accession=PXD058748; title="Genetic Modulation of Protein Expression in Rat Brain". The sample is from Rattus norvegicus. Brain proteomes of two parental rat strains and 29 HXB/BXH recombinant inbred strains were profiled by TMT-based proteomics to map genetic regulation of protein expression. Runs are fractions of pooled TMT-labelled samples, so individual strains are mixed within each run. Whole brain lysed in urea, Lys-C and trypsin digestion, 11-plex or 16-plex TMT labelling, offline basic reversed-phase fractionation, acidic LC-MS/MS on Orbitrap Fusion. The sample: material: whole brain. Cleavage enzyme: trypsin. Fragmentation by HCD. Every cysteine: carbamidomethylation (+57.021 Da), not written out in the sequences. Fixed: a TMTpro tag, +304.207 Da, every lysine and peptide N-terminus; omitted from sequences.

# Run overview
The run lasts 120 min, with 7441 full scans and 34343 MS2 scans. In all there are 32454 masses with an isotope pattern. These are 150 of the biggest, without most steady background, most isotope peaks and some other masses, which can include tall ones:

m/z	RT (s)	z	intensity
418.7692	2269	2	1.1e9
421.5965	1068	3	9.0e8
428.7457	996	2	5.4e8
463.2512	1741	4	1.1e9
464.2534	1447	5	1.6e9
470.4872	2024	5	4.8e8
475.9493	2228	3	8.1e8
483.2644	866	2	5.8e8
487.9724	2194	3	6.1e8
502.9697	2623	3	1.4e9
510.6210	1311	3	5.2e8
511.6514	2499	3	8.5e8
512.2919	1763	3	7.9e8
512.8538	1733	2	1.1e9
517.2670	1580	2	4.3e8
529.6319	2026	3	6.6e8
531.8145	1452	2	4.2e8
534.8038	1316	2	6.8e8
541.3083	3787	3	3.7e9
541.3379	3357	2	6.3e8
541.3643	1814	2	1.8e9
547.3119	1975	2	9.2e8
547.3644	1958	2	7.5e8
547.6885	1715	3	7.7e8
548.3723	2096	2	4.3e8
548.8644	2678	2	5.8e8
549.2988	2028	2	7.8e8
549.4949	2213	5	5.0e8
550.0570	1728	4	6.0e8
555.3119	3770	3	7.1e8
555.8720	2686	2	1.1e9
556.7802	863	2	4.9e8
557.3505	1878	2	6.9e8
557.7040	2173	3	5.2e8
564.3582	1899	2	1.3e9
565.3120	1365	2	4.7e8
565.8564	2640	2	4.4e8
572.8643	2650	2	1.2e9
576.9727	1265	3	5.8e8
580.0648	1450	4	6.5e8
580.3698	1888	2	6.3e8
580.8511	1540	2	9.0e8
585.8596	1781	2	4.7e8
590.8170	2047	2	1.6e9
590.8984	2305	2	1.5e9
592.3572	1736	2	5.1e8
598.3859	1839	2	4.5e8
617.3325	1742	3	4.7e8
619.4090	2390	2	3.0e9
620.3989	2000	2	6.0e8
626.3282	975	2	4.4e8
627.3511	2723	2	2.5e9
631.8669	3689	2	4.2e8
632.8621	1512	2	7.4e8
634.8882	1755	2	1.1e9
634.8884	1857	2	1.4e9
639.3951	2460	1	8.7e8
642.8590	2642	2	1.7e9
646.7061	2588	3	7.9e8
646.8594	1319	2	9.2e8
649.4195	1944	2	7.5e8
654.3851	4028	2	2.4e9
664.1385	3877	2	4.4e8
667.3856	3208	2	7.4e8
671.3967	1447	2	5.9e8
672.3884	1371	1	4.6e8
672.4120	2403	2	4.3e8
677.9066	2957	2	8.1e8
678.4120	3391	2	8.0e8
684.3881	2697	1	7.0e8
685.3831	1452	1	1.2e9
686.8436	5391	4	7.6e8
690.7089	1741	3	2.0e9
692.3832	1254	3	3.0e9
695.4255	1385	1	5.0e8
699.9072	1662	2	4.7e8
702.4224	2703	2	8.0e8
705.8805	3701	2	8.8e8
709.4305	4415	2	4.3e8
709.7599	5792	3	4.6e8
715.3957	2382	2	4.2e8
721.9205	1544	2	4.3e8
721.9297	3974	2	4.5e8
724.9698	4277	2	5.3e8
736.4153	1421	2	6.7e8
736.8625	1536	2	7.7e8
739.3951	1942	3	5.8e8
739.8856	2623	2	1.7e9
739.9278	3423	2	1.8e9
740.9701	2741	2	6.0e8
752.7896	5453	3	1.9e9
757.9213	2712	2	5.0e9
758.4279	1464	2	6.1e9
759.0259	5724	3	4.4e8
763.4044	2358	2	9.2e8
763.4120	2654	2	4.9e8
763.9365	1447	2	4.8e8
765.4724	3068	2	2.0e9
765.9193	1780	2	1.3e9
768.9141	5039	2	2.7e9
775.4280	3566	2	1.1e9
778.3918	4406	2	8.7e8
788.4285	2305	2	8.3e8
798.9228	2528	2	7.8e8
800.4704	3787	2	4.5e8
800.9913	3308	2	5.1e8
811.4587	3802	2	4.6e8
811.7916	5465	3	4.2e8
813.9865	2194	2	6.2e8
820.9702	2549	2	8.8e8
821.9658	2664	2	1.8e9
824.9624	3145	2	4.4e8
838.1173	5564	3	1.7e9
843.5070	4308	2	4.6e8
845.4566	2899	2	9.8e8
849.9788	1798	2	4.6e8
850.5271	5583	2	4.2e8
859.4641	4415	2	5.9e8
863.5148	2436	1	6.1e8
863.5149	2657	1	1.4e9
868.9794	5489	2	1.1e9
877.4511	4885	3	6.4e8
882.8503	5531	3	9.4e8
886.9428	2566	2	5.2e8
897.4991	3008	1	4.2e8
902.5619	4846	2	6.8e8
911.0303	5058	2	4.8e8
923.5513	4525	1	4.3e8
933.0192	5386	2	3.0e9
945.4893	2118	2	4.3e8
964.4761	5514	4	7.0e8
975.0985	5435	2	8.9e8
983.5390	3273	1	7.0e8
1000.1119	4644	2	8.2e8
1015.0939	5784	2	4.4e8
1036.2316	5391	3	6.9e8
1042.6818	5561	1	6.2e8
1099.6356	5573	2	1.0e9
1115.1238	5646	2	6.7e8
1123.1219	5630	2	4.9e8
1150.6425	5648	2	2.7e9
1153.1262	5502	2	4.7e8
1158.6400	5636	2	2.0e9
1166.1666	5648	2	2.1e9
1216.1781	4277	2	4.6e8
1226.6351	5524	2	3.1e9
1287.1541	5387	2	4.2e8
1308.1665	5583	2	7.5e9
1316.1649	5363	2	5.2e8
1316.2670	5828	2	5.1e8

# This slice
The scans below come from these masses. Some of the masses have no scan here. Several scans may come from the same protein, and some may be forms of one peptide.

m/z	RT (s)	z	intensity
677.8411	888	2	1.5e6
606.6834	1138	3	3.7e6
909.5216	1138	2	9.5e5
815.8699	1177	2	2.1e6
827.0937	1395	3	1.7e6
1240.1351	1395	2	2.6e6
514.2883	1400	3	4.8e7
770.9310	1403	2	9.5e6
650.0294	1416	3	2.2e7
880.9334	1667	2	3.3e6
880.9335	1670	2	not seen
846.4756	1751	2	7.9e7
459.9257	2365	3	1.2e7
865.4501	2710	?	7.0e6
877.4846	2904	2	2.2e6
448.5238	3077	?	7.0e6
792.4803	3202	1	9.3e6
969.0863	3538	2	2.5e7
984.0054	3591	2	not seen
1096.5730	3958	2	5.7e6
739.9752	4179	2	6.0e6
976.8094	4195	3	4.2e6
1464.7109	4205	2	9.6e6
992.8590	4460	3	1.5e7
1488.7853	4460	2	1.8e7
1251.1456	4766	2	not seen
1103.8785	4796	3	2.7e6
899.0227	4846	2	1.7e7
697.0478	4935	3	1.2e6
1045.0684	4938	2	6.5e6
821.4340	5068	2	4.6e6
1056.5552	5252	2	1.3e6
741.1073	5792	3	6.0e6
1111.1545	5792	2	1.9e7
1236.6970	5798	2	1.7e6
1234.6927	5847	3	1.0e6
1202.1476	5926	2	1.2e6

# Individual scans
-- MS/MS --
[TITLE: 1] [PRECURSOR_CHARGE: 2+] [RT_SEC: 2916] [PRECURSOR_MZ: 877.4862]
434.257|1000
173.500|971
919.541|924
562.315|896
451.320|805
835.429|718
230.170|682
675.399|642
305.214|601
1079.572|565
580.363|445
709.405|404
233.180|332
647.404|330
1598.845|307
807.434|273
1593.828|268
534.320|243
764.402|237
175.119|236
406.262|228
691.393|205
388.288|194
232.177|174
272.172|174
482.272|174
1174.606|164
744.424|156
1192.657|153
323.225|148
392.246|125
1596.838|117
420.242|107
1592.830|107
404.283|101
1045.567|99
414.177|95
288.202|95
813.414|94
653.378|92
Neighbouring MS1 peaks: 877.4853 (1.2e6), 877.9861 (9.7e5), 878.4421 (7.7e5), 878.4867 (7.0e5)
Likeliest peptide: EQICPLEEK [almost certain, 99%]
Protein: Dedicator of cytokinesis 9 (Dock9, F1LSM8)
Annotated peaks: b_1 at 434.257, y_5 at 919.541, b_2 at 562.315, y_1 at 451.320, b_4 at 835.429, b_3 at 675.399, cleaved tag at 305.214, y_6 at 1079.572, y_2 at 580.363, y_3 at 709.405, a_3 at 647.404, a_4 at 807.434, a_2 at 534.320, a_1 at 406.262, y_3-H2O at 691.393, b_7 at 1174.606, y_7 at 1192.657, b_6 at 1045.567

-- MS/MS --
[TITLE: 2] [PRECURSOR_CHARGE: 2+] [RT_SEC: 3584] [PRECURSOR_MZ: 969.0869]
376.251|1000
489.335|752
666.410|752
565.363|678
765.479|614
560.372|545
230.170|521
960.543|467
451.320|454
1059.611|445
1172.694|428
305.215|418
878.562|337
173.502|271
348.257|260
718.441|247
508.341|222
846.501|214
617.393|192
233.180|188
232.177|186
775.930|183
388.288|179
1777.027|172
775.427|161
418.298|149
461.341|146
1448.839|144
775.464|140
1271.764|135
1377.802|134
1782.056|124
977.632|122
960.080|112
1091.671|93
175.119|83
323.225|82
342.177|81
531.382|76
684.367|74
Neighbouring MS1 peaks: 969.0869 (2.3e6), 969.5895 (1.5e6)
Likeliest peptide: AIAGTGANVIVTGGK [almost certain, 99%]
Protein: T-complex protein 1 subunit theta (Cct8, D4ACB8)
Annotated peaks: b_1 at 376.251, b_2 at 489.335, y_4 at 666.410, y_3 at 565.363, y_5 at 765.479, b_3 at 560.372, b_8 at 960.543, y_1 at 451.320, b_9 at 1059.611, b_10 at 1172.694, cleaved tag at 305.215, y_6 at 878.562, a_1 at 348.257, b_5 at 718.441, y_2 at 508.341, b_7 at 846.501, b_4 at 617.393, a_2 at 461.341, y_13 at 1448.839, b_6 at 775.464, b_11 at 1271.764, y_12 at 1377.802, y_7 at 977.632, precursor-H2O++ at 960.080, y_8 at 1091.671, int(GANV) at 342.177

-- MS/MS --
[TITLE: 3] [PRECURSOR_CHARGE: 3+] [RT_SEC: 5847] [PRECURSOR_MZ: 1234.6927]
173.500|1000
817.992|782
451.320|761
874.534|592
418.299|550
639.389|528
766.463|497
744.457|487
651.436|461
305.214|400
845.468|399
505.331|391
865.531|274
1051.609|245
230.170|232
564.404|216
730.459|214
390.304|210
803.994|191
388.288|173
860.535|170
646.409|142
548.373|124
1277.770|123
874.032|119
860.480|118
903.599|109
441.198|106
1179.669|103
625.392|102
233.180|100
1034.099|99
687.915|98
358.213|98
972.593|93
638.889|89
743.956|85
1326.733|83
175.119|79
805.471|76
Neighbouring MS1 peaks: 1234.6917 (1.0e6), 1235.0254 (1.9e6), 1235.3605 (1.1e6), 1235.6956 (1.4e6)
Likeliest peptide: LSPQDKPIFLPVEDTSFQWVDSLK [almost certain, 99%]
Protein: Fatty acid synthase (Fasn, P12785)
Annotated peaks: b_9++ at 817.992, y_1 at 451.320, b_10++ at 874.534, b_1 at 418.299, b_6++ at 639.389, y_4 at 766.463, b_8++ at 744.457, y_3 at 651.436, cleaved tag at 305.214, b_5 at 845.468, b_2 at 505.331, y_5 at 865.531, y_6 at 1051.609, y_2 at 564.404, a_1 at 390.304, b_6 at 1277.770, int(PVED) at 441.198, y_7 at 1179.669, b_7++ at 687.915, int(PIF) at 358.213, b_12++ at 972.593, y_8 at 1326.733

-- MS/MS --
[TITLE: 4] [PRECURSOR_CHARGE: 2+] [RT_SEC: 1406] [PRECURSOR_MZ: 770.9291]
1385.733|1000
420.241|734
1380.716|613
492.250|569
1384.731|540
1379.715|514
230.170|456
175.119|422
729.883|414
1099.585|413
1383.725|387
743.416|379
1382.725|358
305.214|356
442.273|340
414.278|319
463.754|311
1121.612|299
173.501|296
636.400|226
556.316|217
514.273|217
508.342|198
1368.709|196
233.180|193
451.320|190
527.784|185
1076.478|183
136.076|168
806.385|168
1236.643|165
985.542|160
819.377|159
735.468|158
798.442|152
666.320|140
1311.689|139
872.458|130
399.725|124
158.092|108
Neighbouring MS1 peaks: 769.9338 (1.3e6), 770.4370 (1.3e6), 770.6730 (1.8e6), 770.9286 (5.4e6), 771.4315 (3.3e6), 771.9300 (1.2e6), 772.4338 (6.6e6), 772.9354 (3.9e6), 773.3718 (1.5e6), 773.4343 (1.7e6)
Likeliest peptide: DPSSDVGAGK [almost certain, 99%]
Protein: HSPB1-associated protein 1 (Hspbap1, Q5BKC6)
Annotated peaks: b_1 at 420.241, cleaved tag at 305.214, y_9 at 1121.612, y_4 at 636.400, y_2 at 508.342, y_1 at 451.320, b_5 at 806.385, y_5 at 735.468

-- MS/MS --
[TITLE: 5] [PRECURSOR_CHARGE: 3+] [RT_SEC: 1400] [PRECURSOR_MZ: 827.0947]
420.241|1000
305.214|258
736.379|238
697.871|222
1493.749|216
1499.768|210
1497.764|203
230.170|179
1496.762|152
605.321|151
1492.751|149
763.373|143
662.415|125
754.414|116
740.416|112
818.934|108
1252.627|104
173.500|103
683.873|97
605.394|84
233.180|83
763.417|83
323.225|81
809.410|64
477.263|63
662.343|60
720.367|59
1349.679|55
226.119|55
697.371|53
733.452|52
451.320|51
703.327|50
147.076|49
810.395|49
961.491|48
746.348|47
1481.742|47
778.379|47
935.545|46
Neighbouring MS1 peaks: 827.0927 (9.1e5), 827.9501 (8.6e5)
Likeliest peptide: TTGGDPQNSGDVGAGQAGPGK [highly likely, 90%]
Protein: CRACD like (Cracdl, A0A8I6AQQ3)
Annotated peaks: cleaved tag at 305.214, b_5 at 736.379, y_4 at 662.415, y_3 at 605.394, y_5 at 733.452, y_1 at 451.320, b_7 at 961.491

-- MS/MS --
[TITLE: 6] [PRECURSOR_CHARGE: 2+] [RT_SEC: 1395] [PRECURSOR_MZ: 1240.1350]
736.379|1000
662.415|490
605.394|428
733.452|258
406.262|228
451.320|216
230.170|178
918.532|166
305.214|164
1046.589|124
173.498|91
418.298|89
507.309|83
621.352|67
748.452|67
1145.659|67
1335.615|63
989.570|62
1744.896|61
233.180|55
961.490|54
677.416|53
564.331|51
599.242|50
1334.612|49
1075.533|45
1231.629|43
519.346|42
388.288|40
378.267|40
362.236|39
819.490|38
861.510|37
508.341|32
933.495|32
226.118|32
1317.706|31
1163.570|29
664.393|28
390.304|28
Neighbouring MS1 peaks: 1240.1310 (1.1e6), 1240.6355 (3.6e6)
Same neutral mass as scan 5, at another charge and at about the same time. Recurring here: that scan's b_5, b_7, y_1, y_3, y_4 and y_5.
Likeliest peptide: TTGGDPQNSGDVGAGQAGPGK [almost certain, 99%]
Protein: CRACD like (Cracdl, A0A8I6AQQ3)
Annotated peaks: b_5 at 736.379, y_4 at 662.415, y_3 at 605.394, y_5 at 733.452, b_1 at 406.262, y_1 at 451.320, y_7 at 918.532, cleaved tag at 305.214, y_9 at 1046.589, b_2 at 507.309, b_4 at 621.352, y_10 at 1145.659, b_11 iso1 at 1335.615, y_8 at 989.570, b_7 at 961.490, b_3 at 564.331, int(PQNSGD) at 599.242, b_11 at 1334.612, b_8 at 1075.533, precursor-NH3++ at 1231.629, a_1 at 378.267, y_6 at 861.510, y_2 at 508.341, a_7 at 933.495, int(PQ) at 226.118, y_12 at 1317.706

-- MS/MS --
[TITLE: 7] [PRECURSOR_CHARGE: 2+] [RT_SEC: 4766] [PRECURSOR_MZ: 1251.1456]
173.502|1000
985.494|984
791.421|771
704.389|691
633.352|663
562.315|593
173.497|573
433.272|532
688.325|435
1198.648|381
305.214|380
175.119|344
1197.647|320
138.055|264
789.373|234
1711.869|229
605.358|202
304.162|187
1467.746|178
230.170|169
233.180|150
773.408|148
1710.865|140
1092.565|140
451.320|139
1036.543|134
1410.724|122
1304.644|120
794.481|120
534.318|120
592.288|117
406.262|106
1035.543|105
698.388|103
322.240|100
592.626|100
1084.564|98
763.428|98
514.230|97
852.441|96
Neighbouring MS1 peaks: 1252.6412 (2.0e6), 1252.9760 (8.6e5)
Likeliest peptide: QEAASPFGPDLVPVTPASEER [almost certain, 99%]
Protein: HSPB1-associated protein 1 (Hspbap1, Q5BKC6)
Annotated peaks: y_9 at 985.494, b_5 at 791.421, b_4 at 704.389, b_3 at 633.352, b_2 at 562.315, b_1 at 433.272, y_6 at 688.325, y_11 iso1 at 1198.648, cleaved tag at 305.214, y_1 at 175.119, y_11 at 1197.647, y_7 at 789.373, y_16 iso1 at 1711.869, a_3 at 605.358, y_2 at 304.162, b_5-H2O at 773.408, y_16 at 1710.865, b_8 at 1092.565, b_7 iso1 at 1036.543, b_10 at 1304.644, a_2 at 534.318, b_7 at 1035.543, y_10 at 1084.564, a_5 at 763.428, int(PFGPD) at 514.230

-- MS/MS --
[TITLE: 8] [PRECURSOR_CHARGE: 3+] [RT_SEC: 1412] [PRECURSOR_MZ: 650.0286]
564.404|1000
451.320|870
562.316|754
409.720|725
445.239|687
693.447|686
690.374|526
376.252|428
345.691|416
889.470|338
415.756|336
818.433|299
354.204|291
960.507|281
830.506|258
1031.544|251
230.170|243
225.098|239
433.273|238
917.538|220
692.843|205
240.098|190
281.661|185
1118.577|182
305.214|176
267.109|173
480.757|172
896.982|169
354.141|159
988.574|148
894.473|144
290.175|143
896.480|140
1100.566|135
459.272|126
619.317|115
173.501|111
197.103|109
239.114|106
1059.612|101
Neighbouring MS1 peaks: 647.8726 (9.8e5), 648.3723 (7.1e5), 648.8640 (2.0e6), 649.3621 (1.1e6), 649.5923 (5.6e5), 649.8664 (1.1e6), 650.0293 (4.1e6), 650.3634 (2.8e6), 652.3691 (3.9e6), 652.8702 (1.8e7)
Likeliest peptide: AGEQQAAASHELK [almost certain, 99%]
Protein: Nuclear mitotic apparatus protein 1 (Numa1, F1LW91)
Annotated peaks: y_2 at 564.404, y_1 at 451.320, b_3 at 562.316, y_3 at 693.447, b_4 at 690.374, b_1 at 376.252, b_6 at 889.470, y_4++ at 415.756, b_5 at 818.433, b_7 at 960.507, y_4 at 830.506, b_8 at 1031.544, int(SH) at 225.098, b_2 at 433.273, y_5 at 917.538, b_11++ at 692.843, b_9 at 1118.577, cleaved tag at 305.214, int(HE) at 267.109, int(SHE) at 354.141, y_6 at 988.574, b_9-H2O at 1100.566, y_5++ at 459.272, b_10-H2O++ at 619.317, int(SH-CO) at 197.103, int(HE-CO) at 239.114, y_7 at 1059.612

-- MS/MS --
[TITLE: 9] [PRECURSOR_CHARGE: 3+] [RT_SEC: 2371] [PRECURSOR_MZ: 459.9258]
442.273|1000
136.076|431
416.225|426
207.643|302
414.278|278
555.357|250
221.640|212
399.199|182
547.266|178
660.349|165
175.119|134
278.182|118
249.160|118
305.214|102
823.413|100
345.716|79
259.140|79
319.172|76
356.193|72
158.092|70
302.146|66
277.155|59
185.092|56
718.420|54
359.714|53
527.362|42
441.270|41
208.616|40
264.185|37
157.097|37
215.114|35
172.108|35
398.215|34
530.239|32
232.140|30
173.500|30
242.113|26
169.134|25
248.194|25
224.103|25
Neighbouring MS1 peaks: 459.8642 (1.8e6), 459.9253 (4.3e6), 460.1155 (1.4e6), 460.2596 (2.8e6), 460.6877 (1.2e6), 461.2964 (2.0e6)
Likeliest peptide: HIYLMPSGR [almost certain, 99%]
Protein: Aspartate aminotransferase, cytoplasmic (Got1, P13221)
Annotated peaks: b_1 at 442.273, imm Y at 136.076, y_4 at 416.225, a_1 at 414.278, b_2 at 555.357, b_1++ at 221.640, y_4-NH3 at 399.199, y_5 at 547.266, y_6 at 660.349, y_1 at 175.119, b_2++ at 278.182, int(IY-CO) at 249.160, cleaved tag at 305.214, y_7 at 823.413, y_3 at 319.172, y_1-NH3 at 158.092, y_3-NH3 at 302.146, int(IY) at 277.155, int(PS) at 185.092, b_3 at 718.420, b_3++ at 359.714, a_2 at 527.362, y_4++ at 208.616, int(PS-CO) at 157.097, y_2-NH3 at 215.114, y_4-H2O at 398.215, y_5-NH3 at 530.239, y_2 at 232.140, int(PSG) at 242.113, int(PSG-H2O) at 224.103

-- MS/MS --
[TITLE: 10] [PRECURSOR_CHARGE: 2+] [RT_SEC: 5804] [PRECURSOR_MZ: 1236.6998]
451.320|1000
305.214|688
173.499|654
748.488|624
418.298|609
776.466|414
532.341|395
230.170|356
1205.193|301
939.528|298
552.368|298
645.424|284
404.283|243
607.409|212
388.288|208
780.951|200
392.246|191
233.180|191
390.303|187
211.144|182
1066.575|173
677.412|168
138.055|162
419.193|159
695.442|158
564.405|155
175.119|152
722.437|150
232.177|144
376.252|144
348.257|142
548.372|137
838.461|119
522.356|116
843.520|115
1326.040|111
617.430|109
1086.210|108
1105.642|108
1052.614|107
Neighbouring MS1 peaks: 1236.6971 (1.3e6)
Likeliest peptide: LNLMYIDSIDLEPVTK [almost certain, 99%]
Protein: CTP synthase 2 (Ctps2, Q5U2N0)
Annotated peaks: y_1 at 451.320, cleaved tag at 305.214, y_4 at 748.488, b_1 at 418.298, b_4 at 776.466, b_2 at 532.341, b_5 at 939.528, y_2 at 552.368, b_3 at 645.424, a_1 at 390.303, a_3 at 617.430, y_7 at 1105.642, b_6 at 1052.614

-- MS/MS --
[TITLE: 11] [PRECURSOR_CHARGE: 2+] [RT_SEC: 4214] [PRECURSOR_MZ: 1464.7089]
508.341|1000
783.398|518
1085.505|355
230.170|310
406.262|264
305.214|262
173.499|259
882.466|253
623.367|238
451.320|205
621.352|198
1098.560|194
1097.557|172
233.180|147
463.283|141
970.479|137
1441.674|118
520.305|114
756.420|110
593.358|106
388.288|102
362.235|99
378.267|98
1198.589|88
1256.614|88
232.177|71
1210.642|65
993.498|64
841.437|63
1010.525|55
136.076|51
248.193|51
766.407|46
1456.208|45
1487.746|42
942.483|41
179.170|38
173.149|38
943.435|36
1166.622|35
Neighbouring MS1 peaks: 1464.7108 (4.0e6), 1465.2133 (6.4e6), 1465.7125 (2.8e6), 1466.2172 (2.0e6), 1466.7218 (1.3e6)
Likeliest peptide: TGGTYGEDLGADYNLSQVCDGK [almost certain, 99%]
Protein: Fatty acid synthase (Fasn, P12785)
Annotated peaks: y_2 at 508.341, y_4 at 783.398, b_8 at 1085.505, b_1 at 406.262, cleaved tag at 305.214, y_5 at 882.466, y_3 at 623.367, y_1 at 451.320, b_4 at 621.352, y_7 iso1 at 1098.560, y_7 at 1097.557, b_2 at 463.283, b_7 at 970.479, b_12 at 1441.674, b_3 at 520.305, a_4 at 593.358, a_1 at 378.267, b_9 at 1198.589, y_8 at 1210.642, y_6-NH3 at 993.498, b_6 at 841.437, y_6 at 1010.525, imm Y at 136.076, b_5-H2O at 766.407, precursor-NH3++ at 1456.208, y_10 at 1487.746, a_7 at 942.483

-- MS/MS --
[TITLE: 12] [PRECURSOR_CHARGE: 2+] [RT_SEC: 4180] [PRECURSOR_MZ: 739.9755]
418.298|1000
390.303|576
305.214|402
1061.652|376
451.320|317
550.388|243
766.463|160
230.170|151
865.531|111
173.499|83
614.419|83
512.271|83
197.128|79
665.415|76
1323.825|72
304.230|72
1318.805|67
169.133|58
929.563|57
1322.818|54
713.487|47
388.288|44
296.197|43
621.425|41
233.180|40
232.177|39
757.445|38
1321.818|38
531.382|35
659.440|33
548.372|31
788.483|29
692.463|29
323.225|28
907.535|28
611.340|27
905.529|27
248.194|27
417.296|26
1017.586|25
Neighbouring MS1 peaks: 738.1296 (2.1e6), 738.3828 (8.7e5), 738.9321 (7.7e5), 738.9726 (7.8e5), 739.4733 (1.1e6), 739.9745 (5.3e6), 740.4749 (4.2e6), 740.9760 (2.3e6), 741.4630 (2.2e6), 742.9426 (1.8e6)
Likeliest peptide: IPVVTDVK [almost certain, 99%]
Protein: Amino acid transporter (Slc1a4, A6JQ21)
Annotated peaks: b_1 at 418.298, a_1 at 390.303, cleaved tag at 305.214, y_7 at 1061.652, y_1 at 451.320, y_2 at 550.388, y_4 at 766.463, y_5 at 865.531, b_3 at 614.419, int(PVVTD) at 512.271, int(PV) at 197.128, y_3 at 665.415, int(PV-CO) at 169.133, b_6 at 929.563, b_4 at 713.487, int(PVV) at 296.197, int(PVVTDV) at 611.340

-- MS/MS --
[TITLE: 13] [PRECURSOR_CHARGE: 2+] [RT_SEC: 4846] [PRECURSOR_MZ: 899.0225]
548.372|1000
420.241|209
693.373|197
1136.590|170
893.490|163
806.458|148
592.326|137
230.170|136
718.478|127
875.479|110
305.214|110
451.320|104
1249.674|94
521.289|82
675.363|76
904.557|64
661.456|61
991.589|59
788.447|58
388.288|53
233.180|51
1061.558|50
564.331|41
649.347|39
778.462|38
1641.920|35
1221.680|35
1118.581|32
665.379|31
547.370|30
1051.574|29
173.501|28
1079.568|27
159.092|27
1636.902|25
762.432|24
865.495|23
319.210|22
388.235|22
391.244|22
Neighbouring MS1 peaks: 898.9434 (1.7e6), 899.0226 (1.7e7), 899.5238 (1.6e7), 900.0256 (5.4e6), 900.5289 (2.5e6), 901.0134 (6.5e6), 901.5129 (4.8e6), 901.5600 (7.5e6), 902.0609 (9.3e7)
Likeliest peptide: DTATLSWGLPK [almost certain, 99%]
Protein: Neural cell adhesion molecule L1-like protein (Chl1, M0RC17)
Annotated peaks: y_2 at 548.372, b_1 at 420.241, b_4 at 693.373, b_8 at 1136.590, b_6 at 893.490, b_5 at 806.458, b_3 at 592.326, y_4 at 718.478, b_6-H2O at 875.479, cleaved tag at 305.214, y_1 at 451.320, b_9 at 1249.674, b_2 at 521.289, b_4-H2O at 675.363, y_5 at 904.557, y_3 at 661.456, y_6 at 991.589, b_5-H2O at 788.447, b_7-H2O at 1061.558, a_3 at 564.331, a_5 at 778.462, a_9 at 1221.680, b_8-H2O at 1118.581, a_4 at 665.379, a_7 at 1051.574, b_7 at 1079.568, imm W at 159.092, a_6 at 865.495

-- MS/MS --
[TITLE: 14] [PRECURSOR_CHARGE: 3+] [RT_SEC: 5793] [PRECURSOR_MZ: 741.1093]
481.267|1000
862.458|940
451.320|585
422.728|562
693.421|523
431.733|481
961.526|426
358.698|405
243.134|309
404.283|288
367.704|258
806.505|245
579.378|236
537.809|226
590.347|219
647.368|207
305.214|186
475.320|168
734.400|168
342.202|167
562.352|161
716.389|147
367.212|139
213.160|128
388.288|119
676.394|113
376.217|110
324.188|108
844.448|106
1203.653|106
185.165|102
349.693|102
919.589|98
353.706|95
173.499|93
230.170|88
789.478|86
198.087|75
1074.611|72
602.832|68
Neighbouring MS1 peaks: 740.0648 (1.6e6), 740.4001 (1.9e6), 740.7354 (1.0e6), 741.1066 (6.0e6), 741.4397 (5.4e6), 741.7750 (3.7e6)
Likeliest peptide: VADGSQVLEVLLNQK [almost certain, 99%]
Protein: Sushi domain containing 2 (Susd2, A0A0G2K0Q8)
Annotated peaks: b_6 at 862.458, y_1 at 451.320, y_3 at 693.421, b_7 at 961.526, int(LE) at 243.134, b_1 at 404.283, y_4 at 806.505, y_2 at 579.378, b_3 at 590.347, b_4 at 647.368, cleaved tag at 305.214, b_2 at 475.320, b_5 at 734.400, int(VLE) at 342.202, a_3 at 562.352, b_5-H2O at 716.389, int(VL) at 213.160, y_3-NH3 at 676.394, b_6-H2O at 844.448, b_9 at 1203.653, int(VL-CO) at 185.165, y_5 at 919.589, y_4-NH3 at 789.478, b_8 at 1074.611

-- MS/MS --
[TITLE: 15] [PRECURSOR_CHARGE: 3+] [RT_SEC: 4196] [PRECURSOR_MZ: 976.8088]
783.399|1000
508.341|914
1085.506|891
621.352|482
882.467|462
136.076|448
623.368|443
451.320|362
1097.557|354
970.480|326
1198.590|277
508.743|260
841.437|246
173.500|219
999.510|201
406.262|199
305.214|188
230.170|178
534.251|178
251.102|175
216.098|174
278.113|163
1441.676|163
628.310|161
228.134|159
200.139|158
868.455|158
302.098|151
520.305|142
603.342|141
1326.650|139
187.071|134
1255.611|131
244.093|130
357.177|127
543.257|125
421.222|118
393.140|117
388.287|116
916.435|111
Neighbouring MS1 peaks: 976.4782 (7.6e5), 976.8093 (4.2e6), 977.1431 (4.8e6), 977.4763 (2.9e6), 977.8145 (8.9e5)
The same neutral mass as scan 11, at another charge and at about the same time. Shared peaks include that scan's b_9, b_12, y_1, y_2, y_3, y_4, y_5 and y_7.
Likeliest peptide: TGGTYGEDLGADYNLSQVCDGK [almost certain, 99%]
Protein: Fatty acid synthase (Fasn, P12785)
Annotated peaks: y_4 at 783.399, y_2 at 508.341, b_8 at 1085.506, b_4 at 621.352, y_5 at 882.467, imm Y at 136.076, y_3 at 623.368, y_1 at 451.320, y_7 at 1097.557, b_7 at 970.480, b_9 at 1198.590, b_6 at 841.437, b_1 at 406.262, cleaved tag at 305.214, int(SQ) at 216.098, int(YN) at 278.113, b_12 at 1441.676, int(NL) at 228.134, int(NL-CO) at 200.139, int(GED) at 302.098, b_3 at 520.305, b_4-H2O at 603.342, b_11 at 1326.650, int(GE) at 187.071, b_10 at 1255.611, int(GAD) at 244.093, int(DLGA) at 357.177, int(DYN) at 393.140

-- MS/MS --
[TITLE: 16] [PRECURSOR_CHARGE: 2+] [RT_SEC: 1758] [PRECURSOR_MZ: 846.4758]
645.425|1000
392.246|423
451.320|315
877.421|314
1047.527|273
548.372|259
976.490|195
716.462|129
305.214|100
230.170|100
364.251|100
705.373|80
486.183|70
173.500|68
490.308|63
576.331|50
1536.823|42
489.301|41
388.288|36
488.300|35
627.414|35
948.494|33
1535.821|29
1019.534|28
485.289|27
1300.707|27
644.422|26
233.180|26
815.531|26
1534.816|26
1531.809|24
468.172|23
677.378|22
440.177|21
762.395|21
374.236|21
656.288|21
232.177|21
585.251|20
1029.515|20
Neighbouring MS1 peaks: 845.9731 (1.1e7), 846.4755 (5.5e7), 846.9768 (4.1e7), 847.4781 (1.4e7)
Likeliest peptide: SPSEGDVAPPK [almost certain, 99%]
Protein: CRACD like (Cracdl, A0A8I6AQQ3)
Annotated peaks: y_3 at 645.425, b_1 at 392.246, y_1 at 451.320, b_6 at 877.421, b_8 at 1047.527, y_2 at 548.372, b_7 at 976.490, y_4 at 716.462, cleaved tag at 305.214, a_1 at 364.251, b_4 at 705.373, int(PSEGD) at 486.183, b_3 at 576.331, b_2 at 489.301, y_3-H2O at 627.414, a_7 at 948.494, a_8 at 1019.534, y_7-H2O++ at 485.289, y_10 at 1300.707, y_5 at 815.531, a_4 at 677.378, b_5 at 762.395, int(PSEGDV) at 585.251, b_8-H2O at 1029.515

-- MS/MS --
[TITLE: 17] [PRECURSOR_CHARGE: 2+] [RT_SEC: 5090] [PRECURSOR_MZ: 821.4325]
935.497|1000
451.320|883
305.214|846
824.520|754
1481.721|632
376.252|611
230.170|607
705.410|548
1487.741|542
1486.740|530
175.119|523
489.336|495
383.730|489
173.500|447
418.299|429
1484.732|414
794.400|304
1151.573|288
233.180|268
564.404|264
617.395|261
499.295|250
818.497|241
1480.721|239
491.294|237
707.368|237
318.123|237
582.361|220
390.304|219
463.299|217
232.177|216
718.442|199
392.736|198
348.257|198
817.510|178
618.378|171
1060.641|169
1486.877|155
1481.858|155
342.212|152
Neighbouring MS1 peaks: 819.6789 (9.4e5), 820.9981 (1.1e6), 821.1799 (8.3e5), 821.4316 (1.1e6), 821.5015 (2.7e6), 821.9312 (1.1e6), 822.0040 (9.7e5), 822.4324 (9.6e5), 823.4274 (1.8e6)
Likeliest peptide: WTDSITSVICR [highly likely, 90%]
Protein: Sushi domain containing 2 (Susd2, A0A0G2K0Q8)
Annotated peaks: y_8 at 935.497, cleaved tag at 305.214, y_1 at 175.119, b_4 at 794.400, y_10 at 1151.573, b_1 at 491.294, b_3 at 707.368, y_2-NH3 at 318.123, a_1 at 463.299

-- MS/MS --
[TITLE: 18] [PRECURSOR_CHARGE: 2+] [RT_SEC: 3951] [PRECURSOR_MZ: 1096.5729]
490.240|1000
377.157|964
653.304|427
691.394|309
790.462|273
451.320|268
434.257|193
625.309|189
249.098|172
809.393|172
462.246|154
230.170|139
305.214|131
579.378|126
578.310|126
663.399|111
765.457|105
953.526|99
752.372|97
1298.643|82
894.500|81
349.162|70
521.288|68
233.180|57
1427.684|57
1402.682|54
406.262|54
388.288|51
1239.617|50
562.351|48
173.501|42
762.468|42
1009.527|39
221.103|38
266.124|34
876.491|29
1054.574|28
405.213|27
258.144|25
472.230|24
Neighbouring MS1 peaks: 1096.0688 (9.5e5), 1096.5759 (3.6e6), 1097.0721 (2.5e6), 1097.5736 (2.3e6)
Likeliest peptide: ESGLVYTEDEWQK [almost certain, 99%]
Protein: ubiquitinyl hydrolase 1 (Otud7b, A0A0G2K5N0)
Annotated peaks: b_4 at 691.394, b_5 at 790.462, y_1 at 451.320, b_1 at 434.257, cleaved tag at 305.214, y_2 at 579.378, b_3 at 578.310, a_4 at 663.399, y_3 at 765.457, b_6 at 953.526, b_9 at 1298.643, y_4 at 894.500, b_2 at 521.288, b_10 at 1427.684, y_8 at 1402.682, a_1 at 406.262, y_7 at 1239.617, y_2-NH3 at 562.351, a_5 at 762.468, y_5 at 1009.527, y_4-H2O at 876.491, b_7 at 1054.574, int(SGL) at 258.144

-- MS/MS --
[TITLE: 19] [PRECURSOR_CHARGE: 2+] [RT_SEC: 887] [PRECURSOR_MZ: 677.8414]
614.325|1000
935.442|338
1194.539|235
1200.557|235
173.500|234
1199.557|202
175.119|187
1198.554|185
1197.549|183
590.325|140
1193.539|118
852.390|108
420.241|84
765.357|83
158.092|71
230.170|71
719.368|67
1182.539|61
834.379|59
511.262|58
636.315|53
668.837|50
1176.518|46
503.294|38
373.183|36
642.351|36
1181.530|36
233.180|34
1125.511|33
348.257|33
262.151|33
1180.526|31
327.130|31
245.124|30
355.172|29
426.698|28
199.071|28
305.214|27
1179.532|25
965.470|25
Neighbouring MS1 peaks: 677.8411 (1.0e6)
Likeliest peptide: DSEESLQSR [almost certain, 99%]
Protein: ESF1 homolog (Esf1, Q76MT4)
Annotated peaks: y_8 at 935.442, y_1 at 175.119, y_5 at 590.325, b_5 at 852.390, b_1 at 420.241, b_4 at 765.357, y_1-NH3 at 158.092, y_6 at 719.368, b_5-H2O at 834.379, b_3 at 636.315, precursor-H2O++ at 668.837, y_4 at 503.294, y_3-NH3 at 373.183, y_2 at 262.151, y_2-NH3 at 245.124, cleaved tag at 305.214, b_6 at 965.470

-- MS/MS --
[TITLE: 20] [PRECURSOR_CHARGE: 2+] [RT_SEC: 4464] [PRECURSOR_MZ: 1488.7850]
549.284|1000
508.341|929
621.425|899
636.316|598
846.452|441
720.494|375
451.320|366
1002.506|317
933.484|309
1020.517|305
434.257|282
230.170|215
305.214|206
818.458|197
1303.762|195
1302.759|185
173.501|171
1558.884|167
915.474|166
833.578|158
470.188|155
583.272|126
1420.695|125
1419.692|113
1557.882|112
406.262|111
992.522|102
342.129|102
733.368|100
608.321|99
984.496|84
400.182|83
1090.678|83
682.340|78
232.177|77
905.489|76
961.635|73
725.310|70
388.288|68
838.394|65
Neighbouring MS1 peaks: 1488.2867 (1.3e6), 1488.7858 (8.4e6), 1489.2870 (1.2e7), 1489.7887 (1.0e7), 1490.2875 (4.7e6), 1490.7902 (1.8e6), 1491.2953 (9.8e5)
Likeliest peptide: EDSPLSSPSSQPGTPDEQLVLGK [almost certain, 99%]
Protein: Ermin (Ermn, Q5RJL0)
Annotated peaks: b_2 at 549.284, y_2 at 508.341, y_3 at 621.425, b_3 at 636.316, b_5 at 846.452, y_4 at 720.494, y_1 at 451.320, b_7-H2O at 1002.506, b_6 at 933.484, b_7 at 1020.517, b_1 at 434.257, cleaved tag at 305.214, a_5 at 818.458, y_9 iso1 at 1303.762, y_9 at 1302.759, y_12 iso1 at 1558.884, b_6-H2O at 915.474, y_5 at 833.578, int(PDEQ) at 470.188, int(PDEQL) at 583.272, b_11 iso1 at 1420.695, b_11 at 1419.692, y_12 at 1557.882, a_1 at 406.262, a_7 at 992.522, int(PDE) at 342.129, b_4 at 733.368, a_3 at 608.321, int(PSSQ) at 400.182, y_7 at 1090.678, int(PDEQLV) at 682.340, a_6 at 905.489, y_6 at 961.635

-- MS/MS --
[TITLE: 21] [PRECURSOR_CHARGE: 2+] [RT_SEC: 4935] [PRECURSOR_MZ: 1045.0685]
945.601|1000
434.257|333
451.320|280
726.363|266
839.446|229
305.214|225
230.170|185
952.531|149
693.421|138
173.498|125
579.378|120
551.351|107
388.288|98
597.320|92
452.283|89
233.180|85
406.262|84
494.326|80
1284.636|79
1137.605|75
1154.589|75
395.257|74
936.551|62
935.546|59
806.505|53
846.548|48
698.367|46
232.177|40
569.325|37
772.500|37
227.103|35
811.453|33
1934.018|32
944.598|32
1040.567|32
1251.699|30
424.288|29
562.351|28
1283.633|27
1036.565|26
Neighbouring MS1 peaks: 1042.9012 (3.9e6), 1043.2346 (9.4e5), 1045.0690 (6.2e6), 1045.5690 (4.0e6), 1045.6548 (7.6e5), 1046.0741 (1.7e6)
Likeliest peptide: EYELLSDELNQK [almost certain, 99%]
Protein: Kinesin-1 heavy chain (Kif5b, Q2PQA9)
Annotated peaks: b_1 at 434.257, y_1 at 451.320, b_3 at 726.363, b_4 at 839.446, cleaved tag at 305.214, b_5 at 952.531, y_3 at 693.421, y_2 at 579.378, b_2 at 597.320, a_1 at 406.262, y_7 at 1137.605, b_7 at 1154.589, y_5 iso1 at 936.551, y_5 at 935.546, y_4 at 806.505, a_3 at 698.367, a_2 at 569.325, a_4 at 811.453, y_2-NH3 at 562.351, b_8 at 1283.633

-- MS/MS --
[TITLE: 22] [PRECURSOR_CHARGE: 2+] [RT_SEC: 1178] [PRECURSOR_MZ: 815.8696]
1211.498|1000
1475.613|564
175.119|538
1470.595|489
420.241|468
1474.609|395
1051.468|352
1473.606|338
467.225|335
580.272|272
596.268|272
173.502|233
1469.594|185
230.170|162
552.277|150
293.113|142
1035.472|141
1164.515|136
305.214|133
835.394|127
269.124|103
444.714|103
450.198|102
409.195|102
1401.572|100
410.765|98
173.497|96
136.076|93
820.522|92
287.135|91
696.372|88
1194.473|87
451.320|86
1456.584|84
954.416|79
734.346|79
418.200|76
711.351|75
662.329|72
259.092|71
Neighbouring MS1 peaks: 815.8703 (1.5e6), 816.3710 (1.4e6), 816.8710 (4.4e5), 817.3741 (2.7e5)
Likeliest peptide: DCPGTAEEYER [almost certain, 99%]
Protein: Cytoplasmic FMR1-interacting protein (Cyfip2, A0A0G2JT63)
Annotated peaks: y_10 at 1211.498, y_1 at 175.119, b_1 at 420.241, y_9 at 1051.468, y_3 at 467.225, b_2 at 580.272, y_4 at 596.268, a_2 at 552.277, int(EY) at 293.113, b_7 at 1035.472, b_8 at 1164.515, cleaved tag at 305.214, b_5 at 835.394, y_3-NH3 at 450.198, imm Y at 136.076, y_2-NH3 at 287.135, y_10-NH3 at 1194.473, y_8 at 954.416, b_4 at 734.346, int(EE) at 259.092

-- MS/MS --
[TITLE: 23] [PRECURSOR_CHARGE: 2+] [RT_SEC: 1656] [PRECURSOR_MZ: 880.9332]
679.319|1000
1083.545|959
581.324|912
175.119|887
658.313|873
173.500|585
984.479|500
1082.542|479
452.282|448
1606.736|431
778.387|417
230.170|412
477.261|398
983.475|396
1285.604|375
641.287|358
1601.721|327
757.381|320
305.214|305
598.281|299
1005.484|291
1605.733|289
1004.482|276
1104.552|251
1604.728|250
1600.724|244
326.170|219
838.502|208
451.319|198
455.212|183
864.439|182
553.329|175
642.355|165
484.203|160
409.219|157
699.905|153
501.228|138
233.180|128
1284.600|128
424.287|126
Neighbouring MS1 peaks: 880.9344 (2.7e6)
Likeliest peptide: GDSDVPEVPPSSDR [highly likely, 90%]
Protein: Phosphatidate cytidylyltransferase 1 (Cds1, O35052)
Annotated peaks: b_4 at 679.319, y_1 at 175.119, y_6 at 658.313, y_10 at 1082.542, b_5 at 778.387, b_2 at 477.261, y_9 at 983.475, y_6-NH3 at 641.287, y_7 at 757.381, cleaved tag at 305.214, b_7 iso1 at 1005.484, b_7 at 1004.482, int(VPE) at 326.170, int(PPSSD) at 484.203, y_12 at 1284.600

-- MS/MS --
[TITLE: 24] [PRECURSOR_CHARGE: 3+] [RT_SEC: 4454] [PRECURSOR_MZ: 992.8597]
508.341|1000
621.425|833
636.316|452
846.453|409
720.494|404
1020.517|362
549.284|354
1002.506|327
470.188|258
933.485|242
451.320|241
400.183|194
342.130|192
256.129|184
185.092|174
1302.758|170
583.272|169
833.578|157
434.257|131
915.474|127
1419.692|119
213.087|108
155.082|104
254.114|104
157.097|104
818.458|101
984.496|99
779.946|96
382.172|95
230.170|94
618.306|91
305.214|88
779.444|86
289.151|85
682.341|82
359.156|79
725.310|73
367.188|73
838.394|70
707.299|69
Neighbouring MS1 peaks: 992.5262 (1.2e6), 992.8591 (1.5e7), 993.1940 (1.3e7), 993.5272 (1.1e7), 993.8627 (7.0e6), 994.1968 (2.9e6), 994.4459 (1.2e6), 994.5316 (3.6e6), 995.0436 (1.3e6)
The same neutral mass as scan 20, at another charge and at about the same time. Shared peaks include scan 20's b_7, b_11, y_1, y_2, y_3, y_4, y_5 and y_9.
Likeliest peptide: EDSPLSSPSSQPGTPDEQLVLGK [almost certain, 99%]
Protein: Ermin (Ermn, Q5RJL0)
Annotated peaks: y_2 at 508.341, y_3 at 621.425, b_3 at 636.316, b_5 at 846.453, y_4 at 720.494, b_7 at 1020.517, b_2 at 549.284, b_7-H2O at 1002.506, int(PDEQ) at 470.188, b_6 at 933.485, y_1 at 451.320, int(PSSQ) at 400.183, int(PDE) at 342.130, int(PGT) at 256.129, int(SP) at 185.092, y_9 at 1302.758, int(PDEQL) at 583.272, y_5 at 833.578, b_1 at 434.257, b_6-H2O at 915.474, b_11 at 1419.692, int(PD) at 213.087, int(PG) at 155.082, int(SP-CO) at 157.097, a_5 at 818.458, y_12++ iso1 at 779.946, b_3-H2O at 618.306, cleaved tag at 305.214, y_12++ at 779.444, int(PDEQLV) at 682.341, int(SSPS) at 359.156

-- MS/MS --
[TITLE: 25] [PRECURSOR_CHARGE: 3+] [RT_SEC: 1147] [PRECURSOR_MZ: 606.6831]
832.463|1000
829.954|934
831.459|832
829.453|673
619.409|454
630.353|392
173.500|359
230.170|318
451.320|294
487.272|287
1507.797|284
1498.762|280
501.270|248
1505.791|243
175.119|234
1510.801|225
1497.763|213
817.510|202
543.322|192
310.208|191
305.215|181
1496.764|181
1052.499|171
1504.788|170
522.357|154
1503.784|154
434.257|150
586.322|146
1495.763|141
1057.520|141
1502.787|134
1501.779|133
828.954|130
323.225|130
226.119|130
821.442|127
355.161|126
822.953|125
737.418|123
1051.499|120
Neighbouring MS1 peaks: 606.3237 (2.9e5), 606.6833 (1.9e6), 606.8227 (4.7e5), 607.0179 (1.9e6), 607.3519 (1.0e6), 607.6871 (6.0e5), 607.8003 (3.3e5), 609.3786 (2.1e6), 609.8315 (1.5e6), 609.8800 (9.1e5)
Likeliest peptide: EGRPQEPTPAK [almost certain, 99%]
Protein: Serine/arginine repetitive matrix 2 (Srrm2, A0A8I6A2Y2)
Annotated peaks: y_3 at 619.409, b_3-NH3 at 630.353, y_1 at 451.320, b_6++ at 501.270, y_5 at 817.510, y_3++ at 310.208, cleaved tag at 305.215, y_2 at 522.357, b_1 at 434.257

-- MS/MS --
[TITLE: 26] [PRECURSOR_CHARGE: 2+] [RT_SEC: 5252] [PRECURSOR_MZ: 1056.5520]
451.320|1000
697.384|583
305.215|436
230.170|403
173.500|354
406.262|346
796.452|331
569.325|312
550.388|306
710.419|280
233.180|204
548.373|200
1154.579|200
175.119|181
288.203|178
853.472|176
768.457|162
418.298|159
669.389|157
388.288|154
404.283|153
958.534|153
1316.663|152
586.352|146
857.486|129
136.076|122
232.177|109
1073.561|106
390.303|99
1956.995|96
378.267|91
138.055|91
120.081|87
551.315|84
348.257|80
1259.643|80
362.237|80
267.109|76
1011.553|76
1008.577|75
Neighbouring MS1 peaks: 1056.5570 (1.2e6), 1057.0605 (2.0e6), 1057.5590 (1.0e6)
Likeliest peptide: TYQVGWDTFCVK [almost certain, 99%]
Protein: Collagen type XII alpha 1 chain (Col12a1, A0A0G2KAJ7)
Annotated peaks: y_1 at 451.320, b_3 at 697.384, cleaved tag at 305.215, b_1 at 406.262, b_4 at 796.452, b_2 at 569.325, y_2 at 550.388, y_3 at 710.419, b_7 at 1154.579, b_5 at 853.472, a_4 at 768.457, a_3 at 669.389, y_5 at 958.534, y_8 at 1316.663, y_4 at 857.486, imm Y at 136.076, y_6 at 1073.561, a_1 at 378.267, imm F at 120.081, b_2-H2O at 551.315, y_7 at 1259.643

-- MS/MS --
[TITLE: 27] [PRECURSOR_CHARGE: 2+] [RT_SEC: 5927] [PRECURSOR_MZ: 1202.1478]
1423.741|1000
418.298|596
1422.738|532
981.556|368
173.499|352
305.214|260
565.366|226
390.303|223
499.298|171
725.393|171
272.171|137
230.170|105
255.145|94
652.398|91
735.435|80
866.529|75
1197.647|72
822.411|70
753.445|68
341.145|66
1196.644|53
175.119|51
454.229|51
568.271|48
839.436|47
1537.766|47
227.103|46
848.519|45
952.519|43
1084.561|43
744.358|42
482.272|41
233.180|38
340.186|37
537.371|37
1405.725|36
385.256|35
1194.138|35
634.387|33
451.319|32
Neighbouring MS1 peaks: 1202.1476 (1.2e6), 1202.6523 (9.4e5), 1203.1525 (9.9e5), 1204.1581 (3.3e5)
Likeliest peptide: LFSTLDPELMLNPENLPR [almost certain, 99%]
Protein: Golgin A3 (Golga3, D3ZLD5)
Annotated peaks: b_1 at 418.298, y_12 at 1422.738, b_6 at 981.556, cleaved tag at 305.214, b_2 at 565.366, a_1 at 390.303, y_4 at 499.298, y_6 at 725.393, y_2 at 272.171, y_2-NH3 at 255.145, b_3 at 652.398, b_4-H2O at 735.435, b_5 at 866.529, y_10 iso1 at 1197.647, y_7-NH3 at 822.411, b_4 at 753.445, int(NPE) at 341.145, y_10 at 1196.644, y_1 at 175.119, int(LNPE) at 454.229, y_7 at 839.436, y_13 at 1537.766, int(PE) at 227.103, b_5-H2O at 848.519, y_8 at 952.519, y_4-NH3 at 482.272, int(PEL) at 340.186, a_2 at 537.371, y_12-NH3 at 1405.725, y_3 at 385.256, b_3-H2O at 634.387

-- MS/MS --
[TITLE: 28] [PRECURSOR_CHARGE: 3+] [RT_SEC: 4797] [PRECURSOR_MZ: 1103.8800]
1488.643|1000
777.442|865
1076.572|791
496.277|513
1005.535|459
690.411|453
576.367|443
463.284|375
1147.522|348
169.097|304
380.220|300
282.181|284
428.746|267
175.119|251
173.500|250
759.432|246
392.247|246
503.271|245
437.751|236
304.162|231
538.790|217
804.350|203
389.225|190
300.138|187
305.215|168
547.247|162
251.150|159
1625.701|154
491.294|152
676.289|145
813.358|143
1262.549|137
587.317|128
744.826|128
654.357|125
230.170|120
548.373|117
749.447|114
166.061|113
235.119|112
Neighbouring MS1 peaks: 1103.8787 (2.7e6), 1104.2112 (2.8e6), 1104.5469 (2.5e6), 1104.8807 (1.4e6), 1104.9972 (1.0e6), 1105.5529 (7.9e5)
Likeliest peptide: SAINSPMAPALVDIHPEDTQLEENEER [almost certain, 99%]
Protein: Parvin, beta (Parvb, A0A8I5Y6N4)
Annotated peaks: y_12 at 1488.643, b_5 at 777.442, b_8 at 1076.572, int(PALVD) at 496.277, b_7 at 1005.535, b_4 at 690.411, b_3 at 576.367, b_2 at 463.284, y_9 at 1147.522, int(AP) at 169.097, int(PAL) at 282.181, y_1 at 175.119, b_5-H2O at 759.432, b_1 at 392.247, y_2 at 304.162, y_13-H2O++ at 804.350, int(PMA) at 300.138, cleaved tag at 305.215, y_4 at 547.247, int(IH) at 251.150, y_13 at 1625.701, y_5 at 676.289, y_13++ at 813.358, y_10 at 1262.549, y_12++ at 744.826, a_3 at 548.373, a_5 at 749.447, int(HP) at 235.119

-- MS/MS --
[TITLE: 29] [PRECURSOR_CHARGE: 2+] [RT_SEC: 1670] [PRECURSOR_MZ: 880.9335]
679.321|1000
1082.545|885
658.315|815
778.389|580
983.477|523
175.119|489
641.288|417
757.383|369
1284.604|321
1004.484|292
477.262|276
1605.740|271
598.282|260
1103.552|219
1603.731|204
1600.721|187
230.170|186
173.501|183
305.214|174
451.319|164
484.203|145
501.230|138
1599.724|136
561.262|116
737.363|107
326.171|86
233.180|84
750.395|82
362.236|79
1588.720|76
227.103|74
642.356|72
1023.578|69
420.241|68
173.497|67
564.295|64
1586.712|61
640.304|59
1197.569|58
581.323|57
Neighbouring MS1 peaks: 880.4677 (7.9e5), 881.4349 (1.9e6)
The same precursor as scan 23 and at about the same time. Shared peaks include that scan's b_5, b_7, y_1, y_6, y_7, y_9, y_10 and y_12.
Likeliest peptide: GDSDVPEVPPSSDR [almost certain, 99%]
Protein: Phosphatidate cytidylyltransferase 1 (Cds1, O35052)
Annotated peaks: b_4 at 679.321, y_10 at 1082.545, y_6 at 658.315, b_5 at 778.389, y_9 at 983.477, y_1 at 175.119, y_6-NH3 at 641.288, y_7 at 757.383, y_12 at 1284.604, b_7 at 1004.484, b_2 at 477.262, b_8 at 1103.552, cleaved tag at 305.214, int(PPSSD) at 484.203, y_5 at 561.262, int(VPE) at 326.171, a_5 at 750.395, b_1 at 362.236, int(PE) at 227.103, b_3 at 564.295, y_6-H2O at 640.304, y_11 at 1197.569

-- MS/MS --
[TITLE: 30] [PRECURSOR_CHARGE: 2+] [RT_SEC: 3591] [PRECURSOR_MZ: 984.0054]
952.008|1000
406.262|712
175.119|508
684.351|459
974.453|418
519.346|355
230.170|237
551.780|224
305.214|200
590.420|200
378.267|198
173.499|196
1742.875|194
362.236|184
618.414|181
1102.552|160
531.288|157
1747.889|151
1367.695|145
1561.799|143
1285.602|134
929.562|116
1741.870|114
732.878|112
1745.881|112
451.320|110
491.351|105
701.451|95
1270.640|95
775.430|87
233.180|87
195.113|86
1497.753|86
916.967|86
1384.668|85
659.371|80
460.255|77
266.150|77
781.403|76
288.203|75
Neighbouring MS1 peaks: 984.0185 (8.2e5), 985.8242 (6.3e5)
Likeliest peptide: TLVM(+15.99)LDEQGEQLDR [highly likely, 90%]
Protein: a variant or close relative of Synaptosomal-associated protein 25 (Snap25, P60881)
Annotated peaks: precursor-CH4SO++ at 952.008, b_1 at 406.262, y_1 at 175.119, y_8 at 974.453, b_2 at 519.346, cleaved tag at 305.214, a_3 at 590.420, a_1 at 378.267, b_3 at 618.414, y_4 at 531.288, y_11-CH4SO at 1285.602, b_6-CH4SO at 929.562, a_2 at 491.351, b_4-CH4SO at 701.451, y_13-CH4SO at 1497.753, y_12-CH4SO at 1384.668

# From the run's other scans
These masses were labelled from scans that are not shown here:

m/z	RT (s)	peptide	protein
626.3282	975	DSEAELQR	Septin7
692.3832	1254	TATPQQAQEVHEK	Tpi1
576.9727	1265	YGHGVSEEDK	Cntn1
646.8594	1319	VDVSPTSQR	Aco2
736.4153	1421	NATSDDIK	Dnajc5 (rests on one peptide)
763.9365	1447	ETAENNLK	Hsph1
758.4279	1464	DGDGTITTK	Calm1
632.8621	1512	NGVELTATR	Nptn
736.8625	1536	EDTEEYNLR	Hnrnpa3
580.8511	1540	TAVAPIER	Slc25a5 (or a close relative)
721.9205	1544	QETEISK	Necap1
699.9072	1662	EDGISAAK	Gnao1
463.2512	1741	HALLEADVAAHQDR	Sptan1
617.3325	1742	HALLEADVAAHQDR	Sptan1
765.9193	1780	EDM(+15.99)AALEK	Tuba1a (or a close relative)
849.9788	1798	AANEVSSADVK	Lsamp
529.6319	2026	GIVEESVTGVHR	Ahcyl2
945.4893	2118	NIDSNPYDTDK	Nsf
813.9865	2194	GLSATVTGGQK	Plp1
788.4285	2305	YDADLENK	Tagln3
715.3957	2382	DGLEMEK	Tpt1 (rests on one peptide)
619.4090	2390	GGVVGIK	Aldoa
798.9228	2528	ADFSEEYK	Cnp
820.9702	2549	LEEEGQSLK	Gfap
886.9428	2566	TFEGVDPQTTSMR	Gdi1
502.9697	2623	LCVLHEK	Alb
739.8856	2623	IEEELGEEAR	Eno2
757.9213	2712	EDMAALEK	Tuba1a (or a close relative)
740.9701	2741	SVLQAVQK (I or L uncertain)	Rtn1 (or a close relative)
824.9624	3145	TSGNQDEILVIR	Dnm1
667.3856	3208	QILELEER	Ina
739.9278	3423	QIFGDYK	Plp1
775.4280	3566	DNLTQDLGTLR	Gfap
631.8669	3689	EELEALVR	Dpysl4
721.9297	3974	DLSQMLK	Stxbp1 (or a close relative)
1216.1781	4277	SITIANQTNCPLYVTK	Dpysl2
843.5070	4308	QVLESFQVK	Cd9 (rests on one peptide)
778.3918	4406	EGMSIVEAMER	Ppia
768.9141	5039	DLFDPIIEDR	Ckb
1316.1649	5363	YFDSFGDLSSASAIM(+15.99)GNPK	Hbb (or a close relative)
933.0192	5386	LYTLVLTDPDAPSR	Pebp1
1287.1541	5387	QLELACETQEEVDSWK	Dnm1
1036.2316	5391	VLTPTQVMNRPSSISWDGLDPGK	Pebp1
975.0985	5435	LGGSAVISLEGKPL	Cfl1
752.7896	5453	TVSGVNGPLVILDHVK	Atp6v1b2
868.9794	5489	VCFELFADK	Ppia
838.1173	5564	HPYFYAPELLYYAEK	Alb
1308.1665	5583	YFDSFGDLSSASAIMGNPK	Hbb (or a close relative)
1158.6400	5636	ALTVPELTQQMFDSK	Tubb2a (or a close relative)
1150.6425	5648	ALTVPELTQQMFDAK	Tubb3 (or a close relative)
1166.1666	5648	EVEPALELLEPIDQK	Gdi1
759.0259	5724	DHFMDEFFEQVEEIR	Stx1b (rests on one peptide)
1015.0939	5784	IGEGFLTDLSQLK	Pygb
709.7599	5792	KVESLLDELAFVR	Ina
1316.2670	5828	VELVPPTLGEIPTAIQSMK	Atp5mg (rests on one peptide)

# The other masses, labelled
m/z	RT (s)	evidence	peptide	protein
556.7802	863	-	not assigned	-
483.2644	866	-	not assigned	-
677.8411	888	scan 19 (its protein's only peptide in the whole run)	DSEESLQSR	Esf1 (rests on one peptide)
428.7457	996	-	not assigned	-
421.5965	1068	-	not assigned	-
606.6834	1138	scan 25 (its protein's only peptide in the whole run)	EGRPQEPTPAK	Srrm2 (rests on one peptide)
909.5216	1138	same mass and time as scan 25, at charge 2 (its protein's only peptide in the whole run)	EGRPQEPTPAK	Srrm2 (rests on one peptide)
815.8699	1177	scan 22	DCPGTAEEYER	Cyfip2
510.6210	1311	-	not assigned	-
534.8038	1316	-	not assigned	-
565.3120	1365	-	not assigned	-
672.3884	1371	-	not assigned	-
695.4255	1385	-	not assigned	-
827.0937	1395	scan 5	TTGGDPQNSGDVGAGQAGPGK	Cracdl
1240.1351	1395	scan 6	TTGGDPQNSGDVGAGQAGPGK	Cracdl
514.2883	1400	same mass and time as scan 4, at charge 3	DPSSDVGAGK	Hspbap1
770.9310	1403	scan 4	DPSSDVGAGK	Hspbap1
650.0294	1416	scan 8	AGEQQAAASHELK	Numa1
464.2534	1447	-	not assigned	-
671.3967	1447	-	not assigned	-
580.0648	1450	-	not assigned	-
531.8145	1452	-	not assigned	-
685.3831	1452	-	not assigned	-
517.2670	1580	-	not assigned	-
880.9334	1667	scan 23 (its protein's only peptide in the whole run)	GDSDVPEVPPSSDR	Cds1 (rests on one peptide)
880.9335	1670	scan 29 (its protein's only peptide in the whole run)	GDSDVPEVPPSSDR	Cds1 (rests on one peptide)
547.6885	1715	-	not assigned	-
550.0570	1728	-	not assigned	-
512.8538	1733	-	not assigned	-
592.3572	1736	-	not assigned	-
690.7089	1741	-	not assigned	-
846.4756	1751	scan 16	SPSEGDVAPPK	Cracdl
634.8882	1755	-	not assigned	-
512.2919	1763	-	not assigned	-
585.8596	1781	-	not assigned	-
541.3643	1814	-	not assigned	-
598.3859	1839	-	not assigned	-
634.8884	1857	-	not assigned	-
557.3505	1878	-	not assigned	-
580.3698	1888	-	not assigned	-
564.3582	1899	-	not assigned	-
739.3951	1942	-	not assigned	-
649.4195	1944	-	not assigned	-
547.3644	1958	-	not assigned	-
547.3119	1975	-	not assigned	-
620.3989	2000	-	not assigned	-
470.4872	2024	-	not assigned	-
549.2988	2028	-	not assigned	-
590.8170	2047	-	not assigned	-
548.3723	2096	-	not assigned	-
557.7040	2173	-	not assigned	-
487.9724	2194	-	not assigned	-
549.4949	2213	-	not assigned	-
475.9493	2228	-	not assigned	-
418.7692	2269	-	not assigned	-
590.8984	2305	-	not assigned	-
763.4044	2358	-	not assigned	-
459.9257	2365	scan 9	HIYLMPSGR	Got1
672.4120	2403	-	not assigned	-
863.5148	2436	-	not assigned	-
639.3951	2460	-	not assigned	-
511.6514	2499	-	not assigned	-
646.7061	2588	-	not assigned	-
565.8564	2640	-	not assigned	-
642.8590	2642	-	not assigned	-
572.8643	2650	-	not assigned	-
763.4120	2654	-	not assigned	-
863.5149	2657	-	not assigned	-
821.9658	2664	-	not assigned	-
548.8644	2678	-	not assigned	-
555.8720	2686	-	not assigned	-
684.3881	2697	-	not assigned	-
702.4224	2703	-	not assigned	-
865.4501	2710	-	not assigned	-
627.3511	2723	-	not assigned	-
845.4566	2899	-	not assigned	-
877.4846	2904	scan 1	EQICPLEEK	Dock9
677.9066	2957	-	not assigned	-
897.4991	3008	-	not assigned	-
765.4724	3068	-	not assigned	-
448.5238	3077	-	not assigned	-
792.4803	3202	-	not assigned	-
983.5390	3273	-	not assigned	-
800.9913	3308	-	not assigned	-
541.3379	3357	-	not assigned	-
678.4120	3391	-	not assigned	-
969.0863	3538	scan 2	AIAGTGANVIVTGGK	Cct8
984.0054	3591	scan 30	TLVM(+15.99)LDEQGEQLDR	a variant or close relative of Snap25
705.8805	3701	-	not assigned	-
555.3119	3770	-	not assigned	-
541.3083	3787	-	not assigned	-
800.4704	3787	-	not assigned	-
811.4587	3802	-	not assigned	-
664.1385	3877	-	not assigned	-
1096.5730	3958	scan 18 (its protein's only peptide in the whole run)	ESGLVYTEDEWQK	Otud7b (rests on one peptide)
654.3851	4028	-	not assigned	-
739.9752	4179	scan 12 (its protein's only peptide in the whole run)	IPVVTDVK	Slc1a4 (rests on one peptide)
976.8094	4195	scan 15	TGGTYGEDLGADYNLSQVCDGK	Fasn
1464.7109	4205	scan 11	TGGTYGEDLGADYNLSQVCDGK	Fasn
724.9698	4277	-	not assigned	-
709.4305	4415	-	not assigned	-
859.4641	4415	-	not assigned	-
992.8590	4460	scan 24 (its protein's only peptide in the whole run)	EDSPLSSPSSQPGTPDEQLVLGK	Ermn (rests on one peptide)
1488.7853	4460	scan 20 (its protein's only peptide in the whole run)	EDSPLSSPSSQPGTPDEQLVLGK	Ermn (rests on one peptide)
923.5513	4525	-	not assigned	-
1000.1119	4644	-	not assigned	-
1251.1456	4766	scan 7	QEAASPFGPDLVPVTPASEER	Hspbap1
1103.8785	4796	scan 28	SAINSPMAPALVDIHPEDTQLEENEER	Parvb
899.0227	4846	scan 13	DTATLSWGLPK	Chl1
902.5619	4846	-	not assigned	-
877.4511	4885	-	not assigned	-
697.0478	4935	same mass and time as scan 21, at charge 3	EYELLSDELNQK	Kif5b
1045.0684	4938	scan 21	EYELLSDELNQK	Kif5b
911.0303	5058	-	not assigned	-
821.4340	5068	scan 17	WTDSITSVICR	Susd2
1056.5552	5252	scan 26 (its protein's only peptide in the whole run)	TYQVGWDTFCVK	Col12a1 (rests on one peptide)
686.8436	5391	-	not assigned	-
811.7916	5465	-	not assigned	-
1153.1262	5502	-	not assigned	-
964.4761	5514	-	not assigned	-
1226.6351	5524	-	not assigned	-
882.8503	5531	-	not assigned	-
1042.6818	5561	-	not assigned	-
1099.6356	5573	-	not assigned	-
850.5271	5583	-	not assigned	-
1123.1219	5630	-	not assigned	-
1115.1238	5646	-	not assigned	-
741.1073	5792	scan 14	VADGSQVLEVLLNQK	Susd2
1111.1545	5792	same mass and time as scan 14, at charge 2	VADGSQVLEVLLNQK	Susd2
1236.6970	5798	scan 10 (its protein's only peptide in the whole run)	LNLMYIDSIDLEPVTK	Ctps2 (rests on one peptide)
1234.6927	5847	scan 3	LSPQDKPIFLPVEDTSFQWVDSLK	Fasn
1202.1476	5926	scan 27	LFSTLDPELMLNPENLPR	Golga3

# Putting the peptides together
- Scans 3, 11 and 15: 2 peptides of Fatty acid synthase (Fasn, P12785). These scans cover residues 1400-1423 and 2444-2465 of its 2505 residues.
- Scans 4 and 7: 2 peptides of HSPB1-associated protein 1 (Hspbap1, Q5BKC6). These scans cover residues 367-397 of its 479 residues.
- Scans 5, 6 and 16: 2 peptides of CRACD like (Cracdl, A0A8I6AQQ3). These scans cover residues 513-523 and 830-850 of its 1160 residues.
- Scans 14 and 17: 2 peptides of Sushi domain containing 2 (Susd2, A0A0G2K0Q8). These scans cover residues 83-93 and 522-536 of its 825 residues.